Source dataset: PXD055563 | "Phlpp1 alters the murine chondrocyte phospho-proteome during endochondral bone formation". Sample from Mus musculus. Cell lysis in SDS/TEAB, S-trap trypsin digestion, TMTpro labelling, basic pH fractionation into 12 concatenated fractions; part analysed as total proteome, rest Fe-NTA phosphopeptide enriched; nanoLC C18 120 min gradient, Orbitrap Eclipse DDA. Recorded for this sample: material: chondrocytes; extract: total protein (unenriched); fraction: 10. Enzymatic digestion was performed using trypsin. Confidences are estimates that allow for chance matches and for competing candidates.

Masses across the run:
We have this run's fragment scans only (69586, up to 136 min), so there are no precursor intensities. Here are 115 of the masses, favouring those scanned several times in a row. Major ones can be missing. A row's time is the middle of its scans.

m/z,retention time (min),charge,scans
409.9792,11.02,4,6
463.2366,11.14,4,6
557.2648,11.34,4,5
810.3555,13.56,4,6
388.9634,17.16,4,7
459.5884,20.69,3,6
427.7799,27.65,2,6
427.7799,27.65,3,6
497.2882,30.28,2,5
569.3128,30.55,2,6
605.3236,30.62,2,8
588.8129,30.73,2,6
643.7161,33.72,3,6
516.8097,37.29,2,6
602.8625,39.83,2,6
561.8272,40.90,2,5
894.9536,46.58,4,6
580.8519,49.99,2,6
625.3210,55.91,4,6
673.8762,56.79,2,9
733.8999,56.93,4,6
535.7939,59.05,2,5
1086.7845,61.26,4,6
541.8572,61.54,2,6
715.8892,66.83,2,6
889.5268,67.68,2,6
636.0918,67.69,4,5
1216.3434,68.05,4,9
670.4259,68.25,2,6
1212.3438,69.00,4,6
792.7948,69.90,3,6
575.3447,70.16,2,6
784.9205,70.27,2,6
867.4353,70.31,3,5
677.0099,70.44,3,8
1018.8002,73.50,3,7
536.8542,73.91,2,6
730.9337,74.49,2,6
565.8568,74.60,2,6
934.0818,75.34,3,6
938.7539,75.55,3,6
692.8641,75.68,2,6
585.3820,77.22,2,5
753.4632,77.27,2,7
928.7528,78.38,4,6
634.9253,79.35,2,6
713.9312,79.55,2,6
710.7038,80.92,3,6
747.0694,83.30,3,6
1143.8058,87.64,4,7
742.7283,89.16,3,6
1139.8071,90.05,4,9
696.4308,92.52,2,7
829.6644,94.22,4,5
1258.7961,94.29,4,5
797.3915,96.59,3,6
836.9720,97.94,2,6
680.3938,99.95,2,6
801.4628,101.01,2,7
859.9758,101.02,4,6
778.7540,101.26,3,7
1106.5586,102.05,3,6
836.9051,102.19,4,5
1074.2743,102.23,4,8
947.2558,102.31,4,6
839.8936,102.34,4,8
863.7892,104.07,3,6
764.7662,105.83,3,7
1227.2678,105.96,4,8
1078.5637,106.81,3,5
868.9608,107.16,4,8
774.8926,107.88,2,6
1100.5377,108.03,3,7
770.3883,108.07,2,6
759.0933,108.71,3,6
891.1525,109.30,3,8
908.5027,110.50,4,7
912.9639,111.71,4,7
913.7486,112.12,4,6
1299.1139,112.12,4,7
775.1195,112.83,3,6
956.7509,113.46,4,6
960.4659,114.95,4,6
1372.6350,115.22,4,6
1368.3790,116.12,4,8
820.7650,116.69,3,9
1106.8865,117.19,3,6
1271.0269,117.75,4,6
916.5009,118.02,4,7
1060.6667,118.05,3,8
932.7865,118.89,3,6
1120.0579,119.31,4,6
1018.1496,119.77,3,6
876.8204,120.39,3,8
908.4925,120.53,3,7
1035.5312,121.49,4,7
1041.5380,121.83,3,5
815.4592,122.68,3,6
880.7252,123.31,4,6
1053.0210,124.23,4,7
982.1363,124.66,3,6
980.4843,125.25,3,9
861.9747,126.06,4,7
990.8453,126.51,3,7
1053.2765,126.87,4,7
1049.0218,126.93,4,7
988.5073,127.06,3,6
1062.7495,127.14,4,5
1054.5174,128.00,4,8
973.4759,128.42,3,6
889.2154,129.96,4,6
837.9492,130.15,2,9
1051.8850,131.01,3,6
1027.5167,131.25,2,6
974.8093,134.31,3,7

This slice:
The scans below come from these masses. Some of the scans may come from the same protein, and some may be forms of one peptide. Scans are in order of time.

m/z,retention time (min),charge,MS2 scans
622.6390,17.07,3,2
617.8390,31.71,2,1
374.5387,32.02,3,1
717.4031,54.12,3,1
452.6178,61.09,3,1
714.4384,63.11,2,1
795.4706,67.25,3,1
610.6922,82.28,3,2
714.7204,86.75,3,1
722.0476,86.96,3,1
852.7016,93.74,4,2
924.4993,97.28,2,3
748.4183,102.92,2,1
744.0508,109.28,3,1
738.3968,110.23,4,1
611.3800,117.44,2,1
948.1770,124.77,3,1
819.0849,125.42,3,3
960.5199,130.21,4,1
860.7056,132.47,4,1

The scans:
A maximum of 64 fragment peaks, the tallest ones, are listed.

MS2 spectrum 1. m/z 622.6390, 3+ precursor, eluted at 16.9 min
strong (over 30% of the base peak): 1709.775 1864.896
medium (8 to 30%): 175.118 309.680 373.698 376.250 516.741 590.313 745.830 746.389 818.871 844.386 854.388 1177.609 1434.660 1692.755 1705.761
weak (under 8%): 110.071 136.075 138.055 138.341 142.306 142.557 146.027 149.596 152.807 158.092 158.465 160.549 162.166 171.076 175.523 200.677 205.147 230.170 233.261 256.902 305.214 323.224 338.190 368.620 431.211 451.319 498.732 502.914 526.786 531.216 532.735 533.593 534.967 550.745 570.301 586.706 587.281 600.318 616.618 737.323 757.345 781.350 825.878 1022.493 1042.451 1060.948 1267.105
Marked peaks: 175.118 = y(1) +R, 746.389 = y(6), 373.698 = y(6)^2+, 431.211 = y(7)^2+ +D, 745.830 = y(16)^2+, 376.250 = b(1) +[+304.2071]-A, 158.092 = y(1)-NH3, 600.318 = y(5)-NH3, 844.386 = y(7)-NH3, 737.323 = y(16)-NH3^2+, 305.214 = tag ion
Ranked matches:
  [+304.2071]-AAGGGGGSGEDEAQSRR, 90%

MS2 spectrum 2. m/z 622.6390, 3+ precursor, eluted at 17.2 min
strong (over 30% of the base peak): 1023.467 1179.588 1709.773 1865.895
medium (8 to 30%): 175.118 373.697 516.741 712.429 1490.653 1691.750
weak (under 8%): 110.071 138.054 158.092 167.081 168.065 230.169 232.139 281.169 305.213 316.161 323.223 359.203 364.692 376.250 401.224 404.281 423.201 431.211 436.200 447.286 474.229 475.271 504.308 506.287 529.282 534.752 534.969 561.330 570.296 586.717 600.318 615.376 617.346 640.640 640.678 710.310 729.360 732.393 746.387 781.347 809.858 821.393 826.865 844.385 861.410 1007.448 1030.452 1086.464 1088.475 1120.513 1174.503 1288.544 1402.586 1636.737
The same precursor as scan 1 and at about the same time. Shared peaks include that scan's b(1), y(1), y(6), y(6)^2+ and y(7)^2+.
Marked peaks: 175.118 = y(1) +R, 617.346 = y(5), 746.387 = y(6) +E, 373.697 = y(6)^2+, 861.410 = y(7) +D, 431.211 = y(7)^2+, 710.310 = y(15)^2+, 1490.653 = y(16) +A, 376.250 = b(1) +[+304.2071]-A, 447.286 = b(2) +A, 504.308 = b(3) +G, 561.330 = b(4) +G, 732.393 = b(7) +GGG, 1120.513 = b(11), 158.092 = y(1)-NH3, 401.224 = y(3)-NH3, 529.282 = y(4)-NH3, 600.318 = y(5)-NH3, 729.360 = y(6)-NH3, 364.692 = y(6)-H2O^2+, 844.385 = y(7)-NH3, 1030.452 = y(9)-NH3, 1174.503 = y(11)-NH3, 1288.544 = y(13)-NH3, 1402.586 = y(15)-NH3, 1865.895 = p, 305.213 = tag ion
Ranked matches:
  [+304.2071]-AAGGGGGSGEDEAQSRR, 99%

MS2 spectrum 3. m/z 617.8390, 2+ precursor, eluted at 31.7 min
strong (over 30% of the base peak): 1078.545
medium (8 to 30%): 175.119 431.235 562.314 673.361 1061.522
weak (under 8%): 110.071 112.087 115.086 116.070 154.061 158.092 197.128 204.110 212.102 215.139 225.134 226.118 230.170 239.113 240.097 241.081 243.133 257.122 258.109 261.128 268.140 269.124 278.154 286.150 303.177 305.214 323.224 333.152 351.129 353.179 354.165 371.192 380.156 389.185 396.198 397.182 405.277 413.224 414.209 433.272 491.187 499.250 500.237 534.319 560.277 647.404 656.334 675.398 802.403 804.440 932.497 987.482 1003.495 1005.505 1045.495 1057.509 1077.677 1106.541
Marked peaks: 175.119 = y(1) +R, 303.177 = y(2) +Q, 431.235 = y(3) +Q, 560.277 = y(4) +E, 673.361 = y(5) +L, 802.403 = y(6) +E, 433.272 = b(1) +[+304.2071]-Q, 562.314 = b(2) +E, 675.398 = b(3) +L, 804.440 = b(4) +E, 932.497 = b(5) +Q, 158.092 = y(1)-NH3, 286.150 = y(2)-NH3, 413.224 = y(3)-H2O, 414.209 = y(3)-NH3, 656.334 = y(5)-NH3, 405.277 = a(1), 534.319 = a(2), 647.404 = a(3), 353.179 = int. LEQ-H2O, 371.192 = int. LEQ, 499.250 = int. LEQQ, 500.237 = int. ELEQ, 112.087 = imm. R-NH3, 305.214 = tag ion
Ranked matches:
  [+304.2071]-QELEQQR, 99%

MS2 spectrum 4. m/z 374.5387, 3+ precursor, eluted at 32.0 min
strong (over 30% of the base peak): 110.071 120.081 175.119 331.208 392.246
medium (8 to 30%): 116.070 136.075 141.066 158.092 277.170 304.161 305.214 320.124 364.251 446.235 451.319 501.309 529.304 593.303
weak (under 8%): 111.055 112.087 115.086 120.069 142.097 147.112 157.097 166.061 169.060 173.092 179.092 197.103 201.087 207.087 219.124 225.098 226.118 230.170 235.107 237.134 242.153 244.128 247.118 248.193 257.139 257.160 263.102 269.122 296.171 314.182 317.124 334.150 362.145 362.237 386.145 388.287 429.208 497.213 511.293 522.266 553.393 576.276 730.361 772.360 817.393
Marked peaks: 175.119 = y(1) +R, 331.208 = y(3) +GV, 446.235 = y(4) +D, 593.303 = y(5) +F, 730.361 = y(6) +H, 392.246 = b(1) +[+304.2071]-S, 529.304 = b(2) +H, 158.092 = y(1)-NH3, 257.160 = y(2)-NH3, 314.182 = y(3)-NH3, 429.208 = y(4)-NH3, 576.276 = y(5)-NH3, 511.293 = b(2)-H2O, 364.251 = a(1), 501.309 = a(2), 157.097 = int. GV, 235.107 = int. FD-CO, 263.102 = int. FD, 320.124 = int. FDG, 110.071 = imm. H, 112.087 = imm. R-NH3, 120.081 = imm. F, 305.214 = tag ion
Ranked matches:
  [+304.2071]-SHFDGVR, 99%

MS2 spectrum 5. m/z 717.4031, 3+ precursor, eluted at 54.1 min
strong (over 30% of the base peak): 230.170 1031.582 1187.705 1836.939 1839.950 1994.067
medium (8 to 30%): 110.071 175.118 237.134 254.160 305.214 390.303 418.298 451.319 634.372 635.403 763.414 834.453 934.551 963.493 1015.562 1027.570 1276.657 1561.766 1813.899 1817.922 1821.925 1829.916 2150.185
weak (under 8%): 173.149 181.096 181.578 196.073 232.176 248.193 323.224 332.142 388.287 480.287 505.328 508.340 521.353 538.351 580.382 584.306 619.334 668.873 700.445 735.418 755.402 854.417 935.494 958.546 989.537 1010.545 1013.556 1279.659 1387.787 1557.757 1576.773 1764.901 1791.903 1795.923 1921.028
Marked peaks: 451.319 = y(1) +K[+304.2071], 538.351 = y(2) +S, 635.403 = y(3) +P, 934.551 = y(6) +PTT, 1187.705 = y(8) +PR, 1387.787 = y(10) +AE, 418.298 = b(1) +[+304.2071]-L, 505.328 = b(2) +S, 634.372 = b(3) +E, 763.414 = b(4) +E, 834.453 = b(5) +A, 963.493 = b(6) +E, 390.303 = a(1), 735.418 = a(4), 935.494 = a(6), 2150.185 = p, 305.214 = tag ion
Ranked matches:
  [+304.2071]-LSEEAEPRPTTPSK[+304.2071], 99%

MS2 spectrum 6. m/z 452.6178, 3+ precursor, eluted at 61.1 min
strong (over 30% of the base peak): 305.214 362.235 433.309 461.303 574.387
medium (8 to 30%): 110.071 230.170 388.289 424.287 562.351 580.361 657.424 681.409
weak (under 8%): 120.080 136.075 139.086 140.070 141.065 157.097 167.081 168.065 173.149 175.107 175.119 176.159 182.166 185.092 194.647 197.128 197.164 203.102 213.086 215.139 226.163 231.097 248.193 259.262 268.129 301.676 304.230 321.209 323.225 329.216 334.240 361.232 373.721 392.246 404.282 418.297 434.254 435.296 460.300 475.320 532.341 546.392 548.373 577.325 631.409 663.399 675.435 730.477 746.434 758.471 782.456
Marked peaks: 226.163 = y(1)^2+ +K[+304.2071], 580.361 = y(2) +E, 681.409 = y(3) +T, 782.456 = y(4) +T, 362.235 = b(1) +[+304.2071]-G, 461.303 = b(2) +V, 574.387 = b(3) +L, 675.435 = b(4) +T, 562.351 = y(2)-H2O, 663.399 = y(3)-H2O, 657.424 = b(4)-H2O, 758.471 = b(5)-H2O, 334.240 = a(1), 433.309 = a(2), 546.392 = a(3), 175.107 = int. TT-CO, 185.092 = int. TT-H2O, 197.128 = int. LT-H2O, 203.102 = int. TT, 213.086 = int. TE-H2O, 215.139 = int. LT, 231.097 = int. TE, 305.214 = tag ion
Ranked matches:
  [+304.2071]-GVLTTEK[+304.2071], 99%

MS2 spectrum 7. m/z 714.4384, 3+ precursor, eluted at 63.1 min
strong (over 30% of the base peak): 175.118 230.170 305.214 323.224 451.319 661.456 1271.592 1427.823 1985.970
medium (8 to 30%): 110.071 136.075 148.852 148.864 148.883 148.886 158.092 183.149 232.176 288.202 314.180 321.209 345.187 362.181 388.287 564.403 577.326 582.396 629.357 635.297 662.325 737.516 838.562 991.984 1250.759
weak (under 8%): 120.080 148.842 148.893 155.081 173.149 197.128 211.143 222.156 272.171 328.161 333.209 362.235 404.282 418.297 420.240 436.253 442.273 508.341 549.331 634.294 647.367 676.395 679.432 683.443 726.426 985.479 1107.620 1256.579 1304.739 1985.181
Marked peaks: 451.319 = y(1) +K[+304.2071], 564.403 = y(2) +L, 661.456 = y(3) +P, 1107.620 = y(7), 737.516 = b(1) +[+304.2071]-K[+304.2071], 838.562 = b(2) +T, 1250.759 = b(6), 305.214 = tag ion
Ranked matches:
  [+304.2071]-K[+304.2071]TPVSETEPLK[+304.2071], 99%

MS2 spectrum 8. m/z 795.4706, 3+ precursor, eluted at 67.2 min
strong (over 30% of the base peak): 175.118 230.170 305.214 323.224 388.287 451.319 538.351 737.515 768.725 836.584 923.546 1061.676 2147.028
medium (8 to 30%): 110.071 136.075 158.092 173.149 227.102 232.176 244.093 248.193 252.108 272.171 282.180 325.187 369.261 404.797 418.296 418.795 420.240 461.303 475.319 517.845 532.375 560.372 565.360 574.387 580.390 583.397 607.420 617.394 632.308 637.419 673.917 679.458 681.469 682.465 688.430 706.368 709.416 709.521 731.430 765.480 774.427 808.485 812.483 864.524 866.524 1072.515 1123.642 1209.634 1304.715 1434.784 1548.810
Marked peaks: 451.319 = y(1) +K[+304.2071], 538.351 = y(2) +S, 637.419 = y(3) +V, 765.480 = y(4) +Q, 866.524 = y(5) +T, 923.546 = y(6) +G, 1209.634 = y(9) +GNN[+0.9840], 1548.810 = y(12) +PEI, 737.515 = b(1) +[+304.2071]-K[+304.2071], 369.261 = b(1)^2+, 836.584 = b(2) +V, 418.795 = b(2)^2+, 673.917 = b(7)^2+, 731.430 = b(8)^2+ +N[+0.9840], 1304.715 = y(10)-H2O, 709.521 = a(1), 305.214 = tag ion
Ranked matches:
  [+304.2071]-K[+304.2071]VPEIGNN[+0.9840]GTQVSK[+304.2071], 98%

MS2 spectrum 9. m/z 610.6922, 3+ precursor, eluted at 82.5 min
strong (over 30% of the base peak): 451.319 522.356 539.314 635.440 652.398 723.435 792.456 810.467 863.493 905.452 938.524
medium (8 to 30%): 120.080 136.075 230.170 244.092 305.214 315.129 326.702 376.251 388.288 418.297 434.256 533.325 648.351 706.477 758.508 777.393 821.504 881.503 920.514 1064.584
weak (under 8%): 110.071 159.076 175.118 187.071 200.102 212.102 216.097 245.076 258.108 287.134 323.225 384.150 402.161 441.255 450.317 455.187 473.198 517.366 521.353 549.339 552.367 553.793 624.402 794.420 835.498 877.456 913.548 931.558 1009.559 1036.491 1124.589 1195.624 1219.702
Marked peaks: 451.319 = y(1) +K[+304.2071], 522.356 = y(2) +A, 635.440 = y(3) +L, 706.477 = y(4) +A, 821.504 = y(5) +D, 376.251 = b(1) +[+304.2071]-A, 539.314 = b(2) +Y, 652.398 = b(3) +I, 723.435 = b(4) +A, 810.467 = b(5) +S, 881.503 = b(6) +A, 938.524 = b(7) +G, 1009.559 = b(8) +A, 1124.589 = b(9) +D, 1195.624 = b(10) +A, 931.558 = y(7)-H2O, 792.456 = b(5)-H2O, 863.493 = b(6)-H2O, 920.514 = b(7)-H2O, 624.402 = a(3), 159.076 = int. AS, 187.071 = int. AD, 200.102 = int. AGA, 216.097 = int. SAG, 244.092 = int. GAD, 258.108 = int. ADA, 287.134 = int. ASAG, 315.129 = int. AGAD, 136.075 = imm. Y, 305.214 = tag ion
Ranked matches:
  [+304.2071]-AYIASAGADALAK[+304.2071], 99%

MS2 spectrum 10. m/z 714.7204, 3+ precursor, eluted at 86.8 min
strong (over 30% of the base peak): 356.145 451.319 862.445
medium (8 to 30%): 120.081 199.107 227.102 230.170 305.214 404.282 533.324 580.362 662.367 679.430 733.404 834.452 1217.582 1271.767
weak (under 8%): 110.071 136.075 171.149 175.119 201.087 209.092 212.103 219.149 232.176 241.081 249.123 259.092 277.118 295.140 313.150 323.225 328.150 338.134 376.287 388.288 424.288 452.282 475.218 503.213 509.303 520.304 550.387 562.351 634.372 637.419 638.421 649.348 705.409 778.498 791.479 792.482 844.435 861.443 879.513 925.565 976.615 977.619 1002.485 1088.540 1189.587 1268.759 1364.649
Marked peaks: 451.319 = y(1) +K[+304.2071], 580.362 = y(2) +E, 679.430 = y(3) +V, 778.498 = y(4) +V, 925.565 = y(5) +F, 404.282 = b(1) +[+304.2071]-V, 533.324 = b(2) +E, 662.367 = b(3) +E, 733.404 = b(4) +A, 862.445 = b(5) +E, 1088.540 = b(7) +PE, 1217.582 = b(8) +E, 1364.649 = b(9) +F, 562.351 = y(2)-H2O, 844.435 = b(5)-H2O, 376.287 = a(1), 634.372 = a(3), 705.409 = a(4), 834.452 = a(5), 1189.587 = a(8), 199.107 = int. EP-CO, 201.087 = int. EA, 209.092 = int. EP-H2O, 227.102 = int. EP, 241.081 = int. EE-H2O, 249.123 = int. EF-CO, 259.092 = int. EE, 277.118 = int. EF, 338.134 = int. EPE-H2O, 356.145 = int. EPE, 503.213 = int. PEEF, 120.081 = imm. F, 305.214 = tag ion
Ranked matches:
  [+304.2071]-VEEAEPEEFVVEK[+304.2071], 99%

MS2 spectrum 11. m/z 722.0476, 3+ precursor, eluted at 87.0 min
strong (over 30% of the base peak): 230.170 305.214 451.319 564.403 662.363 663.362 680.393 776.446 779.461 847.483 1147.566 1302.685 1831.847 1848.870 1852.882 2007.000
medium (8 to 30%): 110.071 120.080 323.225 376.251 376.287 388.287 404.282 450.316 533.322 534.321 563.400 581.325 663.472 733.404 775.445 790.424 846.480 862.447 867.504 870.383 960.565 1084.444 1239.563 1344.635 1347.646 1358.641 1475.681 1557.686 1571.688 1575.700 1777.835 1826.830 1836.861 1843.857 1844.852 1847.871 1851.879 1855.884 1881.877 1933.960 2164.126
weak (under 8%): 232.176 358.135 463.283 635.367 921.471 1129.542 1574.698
Against scan 10, the neutral mass is about 21.98 Da heavier. Shared peaks include scan 10's b(1), b(2), b(3), b(4), b(5) and y(1). Shifted by that mass: scan 10's b(8) to 1239.563.
Marked peaks: 451.319 = y(1) +K[+304.2071], 463.283 = y(5)^2+, 1302.685 = y(8) +PEE[+21.9819], 404.282 = b(1) +[+304.2071]-V, 533.322 = b(2) +E, 662.363 = b(3) +E, 733.404 = b(4) +A, 862.447 = b(5) +E, 1239.563 = b(8) +PEE[+21.9819], 376.287 = a(1), 2164.126 = p, 120.080 = imm. F, 305.214 = tag ion
Ranked matches:
  [+304.2071]-VEEAEPEEFVVEK[+304.2071], carrying a sodium ion in place of a proton (+21.982 Da) at an undetermined site, 90%

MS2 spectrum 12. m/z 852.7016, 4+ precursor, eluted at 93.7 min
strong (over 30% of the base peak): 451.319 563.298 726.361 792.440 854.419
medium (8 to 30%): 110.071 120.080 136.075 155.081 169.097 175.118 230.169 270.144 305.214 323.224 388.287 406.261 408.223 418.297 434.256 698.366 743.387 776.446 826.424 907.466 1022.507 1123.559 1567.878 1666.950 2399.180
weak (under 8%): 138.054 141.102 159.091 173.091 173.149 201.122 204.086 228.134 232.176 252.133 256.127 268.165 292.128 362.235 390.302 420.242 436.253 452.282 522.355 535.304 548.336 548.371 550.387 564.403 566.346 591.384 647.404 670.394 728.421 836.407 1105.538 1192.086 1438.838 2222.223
Marked peaks: 451.319 = y(1) +K[+304.2071], 566.346 = y(2) +D, 792.440 = y(4) +PE, 907.466 = y(5) +D, 670.394 = y(6)^2+ +K[+304.2071], 1438.838 = y(7) +V, 1567.878 = y(8) +E, 1666.950 = y(9) +V, 434.256 = b(1) +[+304.2071]-E, 563.298 = b(2) +E, 726.361 = b(3) +Y, 854.419 = b(4) +Q, 1022.507 = b(6) +PA, 1123.559 = b(7) +T, 548.336 = y(2)-H2O, 836.407 = b(4)-H2O, 1105.538 = b(7)-H2O, 406.261 = a(1), 535.304 = a(2), 698.366 = a(3), 826.424 = a(4), 141.102 = int. PA-CO, 155.081 = int. PG, 169.097 = int. PA, 173.091 = int. AT, 228.134 = int. GLG, 252.133 = int. PAT-H2O, 256.127 = int. TPG, 268.165 = int. PGL, 270.144 = int. PAT, 292.128 = int. YQ, 647.404 = int. VK[+304.2071]D, 776.446 = int. EVK[+304.2071]D, 120.080 = imm. F, 136.075 = imm. Y, 305.214 = tag ion
Ranked matches:
  [+304.2071]-EEYQPATPGLGM[+15.9949]FVEVK[+304.2071]DPEDK[+304.2071], 98%

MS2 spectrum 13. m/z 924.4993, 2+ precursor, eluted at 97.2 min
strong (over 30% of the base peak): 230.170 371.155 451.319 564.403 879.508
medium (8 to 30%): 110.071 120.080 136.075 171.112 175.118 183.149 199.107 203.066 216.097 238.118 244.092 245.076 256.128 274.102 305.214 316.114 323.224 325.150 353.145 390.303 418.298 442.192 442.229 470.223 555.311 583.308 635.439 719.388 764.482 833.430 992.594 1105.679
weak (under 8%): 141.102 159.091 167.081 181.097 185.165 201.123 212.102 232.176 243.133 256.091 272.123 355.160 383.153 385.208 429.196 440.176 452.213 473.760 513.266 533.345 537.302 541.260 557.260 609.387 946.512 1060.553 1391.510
Marked peaks: 451.319 = y(1) +K[+304.2071], 564.403 = y(2) +L, 635.439 = y(3) +A, 764.482 = y(4) +E, 879.508 = y(5) +D, 992.594 = y(6) +L, 1105.679 = y(7) +L, 203.066 = b(2) +SD, 274.102 = b(3) +A, 371.155 = b(4) +P, 256.091 = b(3)-H2O, 353.145 = b(4)-H2O, 171.112 = int. PT-CO, 181.097 = int. PT-H2O, 199.107 = int. PT, 238.118 = int. PTG-H2O, 245.076 = int. DE, 256.128 = int. PTG, 272.123 = int. GDV, 316.114 = int. DEA, 385.208 = int. GDVL, 429.196 = int. LDEA, 470.223 = int. PTGDV, 583.308 = int. PTGDVL, 305.214 = tag ion
Ranked matches:
  SDAPTGDVLLDEALK[+304.2071], 99%

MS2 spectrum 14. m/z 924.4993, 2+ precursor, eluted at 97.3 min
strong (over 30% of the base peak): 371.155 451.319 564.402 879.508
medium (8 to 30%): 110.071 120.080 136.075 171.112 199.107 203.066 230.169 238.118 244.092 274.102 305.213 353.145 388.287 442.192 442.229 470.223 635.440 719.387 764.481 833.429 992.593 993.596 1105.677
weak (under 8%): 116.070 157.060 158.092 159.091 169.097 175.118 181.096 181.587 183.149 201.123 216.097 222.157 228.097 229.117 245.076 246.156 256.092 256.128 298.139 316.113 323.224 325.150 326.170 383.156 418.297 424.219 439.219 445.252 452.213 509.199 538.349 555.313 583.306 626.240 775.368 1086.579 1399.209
Same precursor as scan 13 and at about the same time. Recurring here: that scan's b(4), y(1), y(2), y(3), y(4), y(5), y(6) and y(7).
Marked peaks: 451.319 = y(1) +K[+304.2071], 564.402 = y(2) +L, 635.440 = y(3) +A, 764.481 = y(4) +E, 879.508 = y(5) +D, 992.593 = y(6) +L, 1105.677 = y(7) +L, 203.066 = b(2) +SD, 274.102 = b(3) +A, 371.155 = b(4) +P, 256.092 = b(3)-H2O, 353.145 = b(4)-H2O, 626.240 = b(7)-H2O, 169.097 = int. AP, 171.112 = int. PT-CO, 181.096 = int. PT-H2O, 199.107 = int. PT, 201.123 = int. LD-CO, 229.117 = int. LD, 238.118 = int. PTG-H2O, 245.076 = int. DE, 256.128 = int. PTG, 316.113 = int. DEA, 470.223 = int. PTGDV, 583.306 = int. PTGDVL, 305.213 = tag ion, 993.596 = y(6) 13C
Ranked matches:
  SDAPTGDVLLDEALK[+304.2071], 99%

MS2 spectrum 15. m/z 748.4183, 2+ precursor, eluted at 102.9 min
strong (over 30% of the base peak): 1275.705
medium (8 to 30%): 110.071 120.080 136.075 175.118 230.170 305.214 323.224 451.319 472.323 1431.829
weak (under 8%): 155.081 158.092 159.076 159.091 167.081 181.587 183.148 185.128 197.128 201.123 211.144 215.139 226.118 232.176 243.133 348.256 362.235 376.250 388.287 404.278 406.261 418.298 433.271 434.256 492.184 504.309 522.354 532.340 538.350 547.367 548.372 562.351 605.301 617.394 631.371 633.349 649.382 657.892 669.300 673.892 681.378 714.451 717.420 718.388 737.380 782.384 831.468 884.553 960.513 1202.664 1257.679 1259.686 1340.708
Marked peaks: 175.118 = y(1) +R, 472.323 = y(4) +LAL, 714.451 = y(6) +IE, 362.235 = b(1) +[+304.2071]-G, 669.300 = b(3) +C[+57.0215]M[+15.9949], 782.384 = b(4) +L, 158.092 = y(1)-NH3, 605.301 = b(3)-CH4SO, 718.388 = b(4)-CH4SO, 831.468 = b(5)-CH4SO, 960.513 = b(6)-CH4SO, 305.214 = tag ion
Ranked matches:
  [+304.2071]-GC[+57.0215]M[+15.9949]LIELALR, 90%

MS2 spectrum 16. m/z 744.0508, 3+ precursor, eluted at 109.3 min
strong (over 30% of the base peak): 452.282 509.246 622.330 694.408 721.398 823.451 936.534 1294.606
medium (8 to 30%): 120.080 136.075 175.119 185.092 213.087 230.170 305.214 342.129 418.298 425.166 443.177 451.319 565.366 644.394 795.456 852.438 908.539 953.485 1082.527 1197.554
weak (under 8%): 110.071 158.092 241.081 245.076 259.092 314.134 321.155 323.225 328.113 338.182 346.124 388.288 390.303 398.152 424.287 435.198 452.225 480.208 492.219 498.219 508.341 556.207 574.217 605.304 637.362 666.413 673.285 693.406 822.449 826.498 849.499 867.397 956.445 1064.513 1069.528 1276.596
Marked peaks: 175.119 = y(1) +R, 338.182 = y(2) +Y, 452.225 = y(3) +N, 509.246 = y(4) +G, 622.330 = y(5) +I, 721.398 = y(6) +V, 852.438 = y(7) +M, 953.485 = y(8) +T, 1082.527 = y(9) +E, 1197.554 = y(10) +D, 1294.606 = y(11) +P, 452.282 = b(1) +[+304.2071]-F, 565.366 = b(2) +I, 694.408 = b(3) +E, 823.451 = b(4) +E, 936.534 = b(5) +I, 158.092 = y(1)-NH3, 321.155 = y(2)-NH3, 435.198 = y(3)-NH3, 492.219 = y(4)-NH3, 605.304 = y(5)-NH3, 1064.513 = y(9)-H2O, 1276.596 = y(11)-H2O, 424.287 = a(1), 666.413 = a(3), 795.456 = a(4), 908.539 = a(5), 185.092 = int. PD-CO, 213.087 = int. PD, 241.081 = int. EE-H2O, 245.076 = int. DE, 259.092 = int. EE, 328.113 = int. DET-H2O, 342.129 = int. PDE, 346.124 = int. DET, 443.177 = int. PDET, 574.217 = int. PDETM, 673.285 = int. PDETMV, 120.080 = imm. F, 136.075 = imm. Y, 305.214 = tag ion
Ranked matches:
  [+304.2071]-FIEEIPDETMVIGNYR, 99%

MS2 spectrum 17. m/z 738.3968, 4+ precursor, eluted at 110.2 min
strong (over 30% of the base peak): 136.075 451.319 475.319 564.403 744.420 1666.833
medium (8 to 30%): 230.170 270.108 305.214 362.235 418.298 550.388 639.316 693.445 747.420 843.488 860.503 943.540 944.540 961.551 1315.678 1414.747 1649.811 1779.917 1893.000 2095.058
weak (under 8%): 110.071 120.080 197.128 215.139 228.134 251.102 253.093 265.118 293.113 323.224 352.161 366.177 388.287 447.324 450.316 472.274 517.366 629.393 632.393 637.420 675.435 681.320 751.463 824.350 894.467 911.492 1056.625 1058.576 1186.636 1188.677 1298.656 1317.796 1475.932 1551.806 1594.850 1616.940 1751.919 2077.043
Marked peaks: 451.319 = y(1) +K[+304.2071], 564.403 = y(2) +L, 693.445 = y(3) +E, 362.235 = b(1) +[+304.2071]-G, 475.319 = b(2) +L, 629.393 = b(4) +PG, 744.420 = b(5) +D, 843.488 = b(6) +V, 944.540 = b(7) +T, 1058.576 = b(8) +N, 1186.636 = b(9) +Q, 1315.678 = b(10) +E, 1414.747 = b(11) +V, 1551.806 = b(12) +H, 1666.833 = b(13) +D, 1779.917 = b(14) +L, 1893.000 = b(15) +L, 2095.058 = b(17) +SD, 675.435 = y(3)-H2O, 1298.656 = b(10)-NH3, 1649.811 = b(13)-NH3, 2077.043 = b(17)-H2O, 447.324 = a(2), 1751.919 = a(14), 253.093 = int. HD, 265.118 = int. YE-CO, 270.108 = int. PGD, 293.113 = int. YE, 352.161 = int. VHD, 366.177 = int. EVH, 110.071 = imm. H, 136.075 = imm. Y, 305.214 = tag ion
Ranked matches:
  [+304.2071]-GLPGDVTNQEVHDLLSDYELK[+304.2071], 98%
Likely co-fragmented peptide: [+304.2071]-IVDDLTINLC[+57.0215]NSVK[+304.2071] (3+), giving 517.366 = b(2), 550.388 = y(2), 632.393 = b(3), 637.420 = y(3), 747.420 = b(4), 751.463 = y(4), 860.503 = b(5), 911.492 = y(5), 961.551 = b(6), 1188.677 = b(8)

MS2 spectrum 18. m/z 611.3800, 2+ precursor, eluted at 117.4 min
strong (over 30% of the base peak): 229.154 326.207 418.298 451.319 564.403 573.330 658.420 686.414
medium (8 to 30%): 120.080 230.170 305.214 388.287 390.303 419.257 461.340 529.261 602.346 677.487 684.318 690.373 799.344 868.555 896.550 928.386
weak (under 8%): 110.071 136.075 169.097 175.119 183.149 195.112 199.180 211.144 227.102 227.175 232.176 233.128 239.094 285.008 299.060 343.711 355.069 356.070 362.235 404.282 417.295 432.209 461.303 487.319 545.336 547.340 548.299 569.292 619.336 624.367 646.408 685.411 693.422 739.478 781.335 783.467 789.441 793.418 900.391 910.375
Marked peaks: 229.154 = y(2) +PL, 326.207 = y(3) +P, 362.235 = b(1) +[+304.2071]-G, 419.257 = b(2) +G, 573.330 = b(4) +PG, 686.414 = b(5) +L, 783.467 = b(6) +P, 896.550 = b(7) +L, 211.144 = y(2)-H2O, 545.336 = a(4), 658.420 = a(5), 868.555 = a(7), 305.214 = tag ion
Ranked matches:
  [+304.2071]-GGPGLPLPPL, 99%

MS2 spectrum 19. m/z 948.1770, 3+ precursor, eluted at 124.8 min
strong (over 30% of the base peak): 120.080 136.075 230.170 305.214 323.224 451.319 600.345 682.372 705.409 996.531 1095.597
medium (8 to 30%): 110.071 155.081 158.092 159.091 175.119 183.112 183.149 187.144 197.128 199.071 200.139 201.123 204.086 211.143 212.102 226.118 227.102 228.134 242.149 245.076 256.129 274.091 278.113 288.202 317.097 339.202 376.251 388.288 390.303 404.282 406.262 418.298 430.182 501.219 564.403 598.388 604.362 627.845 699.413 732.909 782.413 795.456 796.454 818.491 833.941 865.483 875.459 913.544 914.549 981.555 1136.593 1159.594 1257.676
Marked peaks: 175.119 = y(1) +R, 600.345 = y(6), 699.413 = y(7) +V, 913.544 = y(9) +TL, 406.262 = b(1) +[+304.2071]-T, 682.372 = b(3) +EF, 795.456 = b(4) +L, 996.531 = b(6) +SN, 1159.594 = b(7) +Y, 158.092 = y(1)-NH3, 256.129 = int. PGT, 120.080 = imm. F, 136.075 = imm. Y, 305.214 = tag ion, 914.549 = y(9) 13C
Ranked matches:
  [+304.2071]-TEFLSNYLTNVDDITLVPGTLGR, 90%

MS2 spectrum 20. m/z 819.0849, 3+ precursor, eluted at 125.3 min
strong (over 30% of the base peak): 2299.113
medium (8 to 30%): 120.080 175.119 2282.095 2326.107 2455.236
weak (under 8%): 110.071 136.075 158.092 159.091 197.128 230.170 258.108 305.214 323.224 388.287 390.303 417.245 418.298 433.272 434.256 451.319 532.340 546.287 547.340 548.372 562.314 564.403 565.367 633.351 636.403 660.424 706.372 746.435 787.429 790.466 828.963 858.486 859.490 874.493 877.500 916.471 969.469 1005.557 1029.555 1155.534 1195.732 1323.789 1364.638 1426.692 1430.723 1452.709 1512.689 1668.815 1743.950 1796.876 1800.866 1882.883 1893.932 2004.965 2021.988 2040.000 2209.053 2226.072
Marked peaks: 175.119 = y(1) +R, 417.245 = y(3) +LE, 546.287 = y(4) +E, 787.429 = y(6) +QL, 916.471 = y(7) +E, 1029.555 = y(8) +L, 1430.723 = y(12), 1893.932 = y(16), 2021.988 = y(17) +Q, 434.256 = b(1) +[+304.2071]-E, 562.314 = b(2) +Q, 633.351 = b(3) +A, 746.435 = b(4) +L, 874.493 = b(5) +Q, 1426.692 = b(10), 1668.815 = b(12) +LE, 1796.876 = b(13) +Q, 158.092 = y(1)-NH3, 2004.965 = y(17)-NH3, 2455.236 = p, 305.214 = tag ion
Ranked matches:
  [+304.2071]-EQALQEAMAQLEQLELER with a sodium ion in place of a proton (+21.982 Da) (unlocalised), 90%

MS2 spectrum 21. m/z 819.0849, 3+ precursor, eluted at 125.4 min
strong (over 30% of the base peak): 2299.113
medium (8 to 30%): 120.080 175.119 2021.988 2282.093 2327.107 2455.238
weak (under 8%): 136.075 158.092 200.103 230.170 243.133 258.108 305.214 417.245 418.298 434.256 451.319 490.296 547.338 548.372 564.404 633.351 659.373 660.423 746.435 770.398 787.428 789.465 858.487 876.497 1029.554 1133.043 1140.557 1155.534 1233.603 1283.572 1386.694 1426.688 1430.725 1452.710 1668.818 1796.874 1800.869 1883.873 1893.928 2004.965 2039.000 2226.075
The same precursor as scan 20 and at about the same time. Recurring here: that scan's b(13), y(1), y(3), y(6), y(8), y(12), y(16) and y(17).
Marked peaks: 175.119 = y(1) +R, 417.245 = y(3) +LE, 659.373 = y(5) +LE, 787.428 = y(6) +Q, 1029.554 = y(8) +LE, 1430.725 = y(12), 1893.928 = y(16), 2021.988 = y(17) +Q, 434.256 = b(1) +[+304.2071]-E, 633.351 = b(3) +QA, 746.435 = b(4) +L, 1426.688 = b(10), 1668.818 = b(12) +LE, 1796.874 = b(13) +Q, 2039.000 = b(15) +LE, 158.092 = y(1)-NH3, 770.398 = y(6)-NH3, 2004.965 = y(17)-NH3, 2455.238 = p, 305.214 = tag ion
Ranked matches:
  [+304.2071]-EQALQEAMAQLEQLELER and a sodium ion in place of a proton (+21.982 Da), position not fixed by the fragments, 90%

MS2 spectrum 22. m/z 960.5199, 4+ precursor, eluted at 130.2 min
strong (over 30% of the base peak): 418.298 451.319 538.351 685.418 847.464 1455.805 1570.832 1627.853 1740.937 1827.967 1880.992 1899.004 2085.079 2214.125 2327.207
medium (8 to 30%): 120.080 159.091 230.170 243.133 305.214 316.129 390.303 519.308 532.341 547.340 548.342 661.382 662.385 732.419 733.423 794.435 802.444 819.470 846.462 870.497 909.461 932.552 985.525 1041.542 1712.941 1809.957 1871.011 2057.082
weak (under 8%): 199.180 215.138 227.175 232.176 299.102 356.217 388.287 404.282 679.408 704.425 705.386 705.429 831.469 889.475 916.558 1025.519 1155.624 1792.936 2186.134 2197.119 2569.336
Marked peaks: 451.319 = y(1) +K[+304.2071], 538.351 = y(2) +S, 685.418 = y(3) +F, 870.497 = y(5) +GQ, 985.525 = y(6) +N[+0.9840], 1155.624 = y(8) +IG, 418.298 = b(1) +[+304.2071]-I, 532.341 = b(2) +N, 679.408 = b(3) +F, 794.435 = b(4) +D, 909.461 = b(5) +D, 1455.805 = b(7) +NK[+304.2071], 1570.832 = b(8) +D, 1627.853 = b(9) +G, 1740.937 = b(10) +L, 1827.967 = b(11) +S, 1899.004 = b(12) +A, 2085.079 = b(13) +W, 2214.125 = b(14) +E, 2327.207 = b(15) +L, 2569.336 = b(17) +IE, 1025.519 = y(7)-NH3, 662.385 = b(3)-NH3, 1809.957 = b(11)-H2O, 1880.992 = b(12)-H2O, 390.303 = a(1), 1712.941 = a(10), 1871.011 = a(12), 2057.082 = a(13), 2186.134 = a(14), 199.180 = int. LI-CO, 215.138 = int. EL-CO, 227.175 = int. LI, 243.133 = int. EL, 316.129 = int. WE, 356.217 = int. ELI, 120.080 = imm. F, 159.091 = imm. W, 305.214 = tag ion
Ranked matches:
  [+304.2071]-INFDDNK[+304.2071]DGLSAWELIELIGN[+0.9840]GQFSK[+304.2071] selected as M+2, 90%

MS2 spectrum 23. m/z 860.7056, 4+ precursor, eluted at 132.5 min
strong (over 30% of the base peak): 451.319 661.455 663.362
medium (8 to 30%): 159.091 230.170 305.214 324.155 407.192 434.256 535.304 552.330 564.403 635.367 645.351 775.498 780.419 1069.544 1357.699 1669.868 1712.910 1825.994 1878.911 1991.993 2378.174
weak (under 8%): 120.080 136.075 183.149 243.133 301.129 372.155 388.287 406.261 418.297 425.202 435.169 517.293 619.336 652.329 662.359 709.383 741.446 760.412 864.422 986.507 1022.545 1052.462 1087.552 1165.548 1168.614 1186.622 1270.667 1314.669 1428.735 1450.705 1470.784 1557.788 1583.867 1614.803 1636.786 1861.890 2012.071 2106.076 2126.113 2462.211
Marked peaks: 451.319 = y(1) +K[+304.2071], 564.403 = y(2) +L, 661.455 = y(3) +P, 775.498 = y(4) +N, 1270.667 = y(8), 1357.699 = y(9) +S, 1470.784 = y(10) +L, 1583.867 = y(11) +L, 1712.910 = y(12) +E, 1825.994 = y(13) +I, 2012.071 = y(14) +W, 2126.113 = y(15) +N, 434.256 = b(1) +[+304.2071]-E, 535.304 = b(2) +T, 663.362 = b(3) +Q, 760.412 = b(4) +P, 986.507 = b(6) +PE, 1087.552 = b(7) +T, 1186.622 = b(8) +V, 1428.735 = b(10) +QN, 1614.803 = b(11) +W, 2378.174 = b(18), 517.293 = b(2)-H2O, 645.351 = b(3)-H2O, 1069.544 = b(7)-H2O, 1168.614 = b(8)-H2O, 2462.211 = b(19)-NH3, 406.261 = a(1), 635.367 = a(3), 243.133 = int. IE, 301.129 = int. NW, 324.155 = int. PPE, 425.202 = int. PPET, 652.329 = int. PPETVQ, 159.091 = imm. W, 305.214 = tag ion
Ranked matches:
  [+304.2071]-ETQPPETVQNWIELLSGETWNPLK[+304.2071] with a sodium ion in place of a proton (+21.982 Da) (unlocalised), 90%

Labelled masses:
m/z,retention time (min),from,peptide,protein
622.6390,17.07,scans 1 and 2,[+304.2071]-AAGGGGGSGEDEAQSRR,Golph3
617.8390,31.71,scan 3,[+304.2071]-QELEQQR,Swap70 (or a close relative)
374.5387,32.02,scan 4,[+304.2071]-SHFDGVR,Strn3
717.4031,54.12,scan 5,[+304.2071]-LSEEAEPRPTTPSK[+304.2071],Stk10
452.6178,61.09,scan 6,[+304.2071]-GVLTTEK[+304.2071],Golph3
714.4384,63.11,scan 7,[+304.2071]-K[+304.2071]TPVSETEPLK[+304.2071],Mki67
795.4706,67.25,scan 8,[+304.2071]-K[+304.2071]VPEIGNN[+0.9840]GTQVSK[+304.2071],Mki67
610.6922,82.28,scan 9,[+304.2071]-AYIASAGADALAK[+304.2071],Strn3
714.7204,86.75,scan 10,[+304.2071]-VEEAEPEEFVVEK[+304.2071],Cbx3
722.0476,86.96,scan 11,"[+304.2071]-VEEAEPEEFVVEK[+304.2071], carrying a sodium ion in place of a proton (+21.982 Da) at an undetermined site",Cbx3
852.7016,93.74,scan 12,[+304.2071]-EEYQPATPGLGM[+15.9949]FVEVK[+304.2071]DPEDK[+304.2071],Tmed9
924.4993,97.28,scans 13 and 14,SDAPTGDVLLDEALK[+304.2071],Golph3
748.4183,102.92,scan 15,[+304.2071]-GC[+57.0215]M[+15.9949]LIELALR,Golph3
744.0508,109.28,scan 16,[+304.2071]-FIEEIPDETMVIGNYR,Tmed9 (or a close relative)
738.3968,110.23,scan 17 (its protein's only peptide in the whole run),[+304.2071]-GLPGDVTNQEVHDLLSDYELK[+304.2071],Raver1 (rests on one peptide)
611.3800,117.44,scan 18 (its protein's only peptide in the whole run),[+304.2071]-GGPGLPLPPL,Scaf1 (rests on one peptide)
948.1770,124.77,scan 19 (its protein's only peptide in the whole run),[+304.2071]-TEFLSNYLTNVDDITLVPGTLGR,Enpp2 (rests on one peptide)
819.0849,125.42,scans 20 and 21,[+304.2071]-EQALQEAMAQLEQLELER with a sodium ion in place of a proton (+21.982 Da) (unlocalised),Swap70
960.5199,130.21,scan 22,[+304.2071]-INFDDNK[+304.2071]DGLSAWELIELIGN[+0.9840]GQFSK[+304.2071] selected as M+2,Swap70
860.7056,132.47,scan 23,[+304.2071]-ETQPPETVQNWIELLSGETWNPLK[+304.2071] with a sodium ion in place of a proton (+21.982 Da) (unlocalised),Golph3

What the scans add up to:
- Scans 1, 2, 6, 13, 14, 15 and 23: 5 peptides of Golgi phosphoprotein 3 (Golph3, Q9CRA5). These scans cover residues 28-44, 91-100, 124-138, 142-165 and 185-191 of its 298 residues.
- Scans 3, 20, 21 and 22: 3 peptides of Switch-associated protein 70 (Swap70, Q6A028). These scans cover residues 164-189, 483-489 and 493-510 of its 585 residues. 1 of the peptides could also come from a close relative.
- Scans 4 and 9: 2 peptides of Striatin-3 (Strn3, Q9ERG2). These scans cover residues 477-483 and 781-793 of its 796 residues.
- Scans 7 and 8: 2 peptides of Proliferation marker protein Ki-67 (Mki67, E9PVX6). These scans cover residues 796-806 and 2815-2828 of its 3177 residues.
- Scans 12 and 16: 2 peptides of Transmembrane emp24 domain-containing protein 9 (Tmed9, Q99KF1). These scans cover residues 50-65 and 74-95 of its 235 residues. 1 of the peptides could also come from a close relative.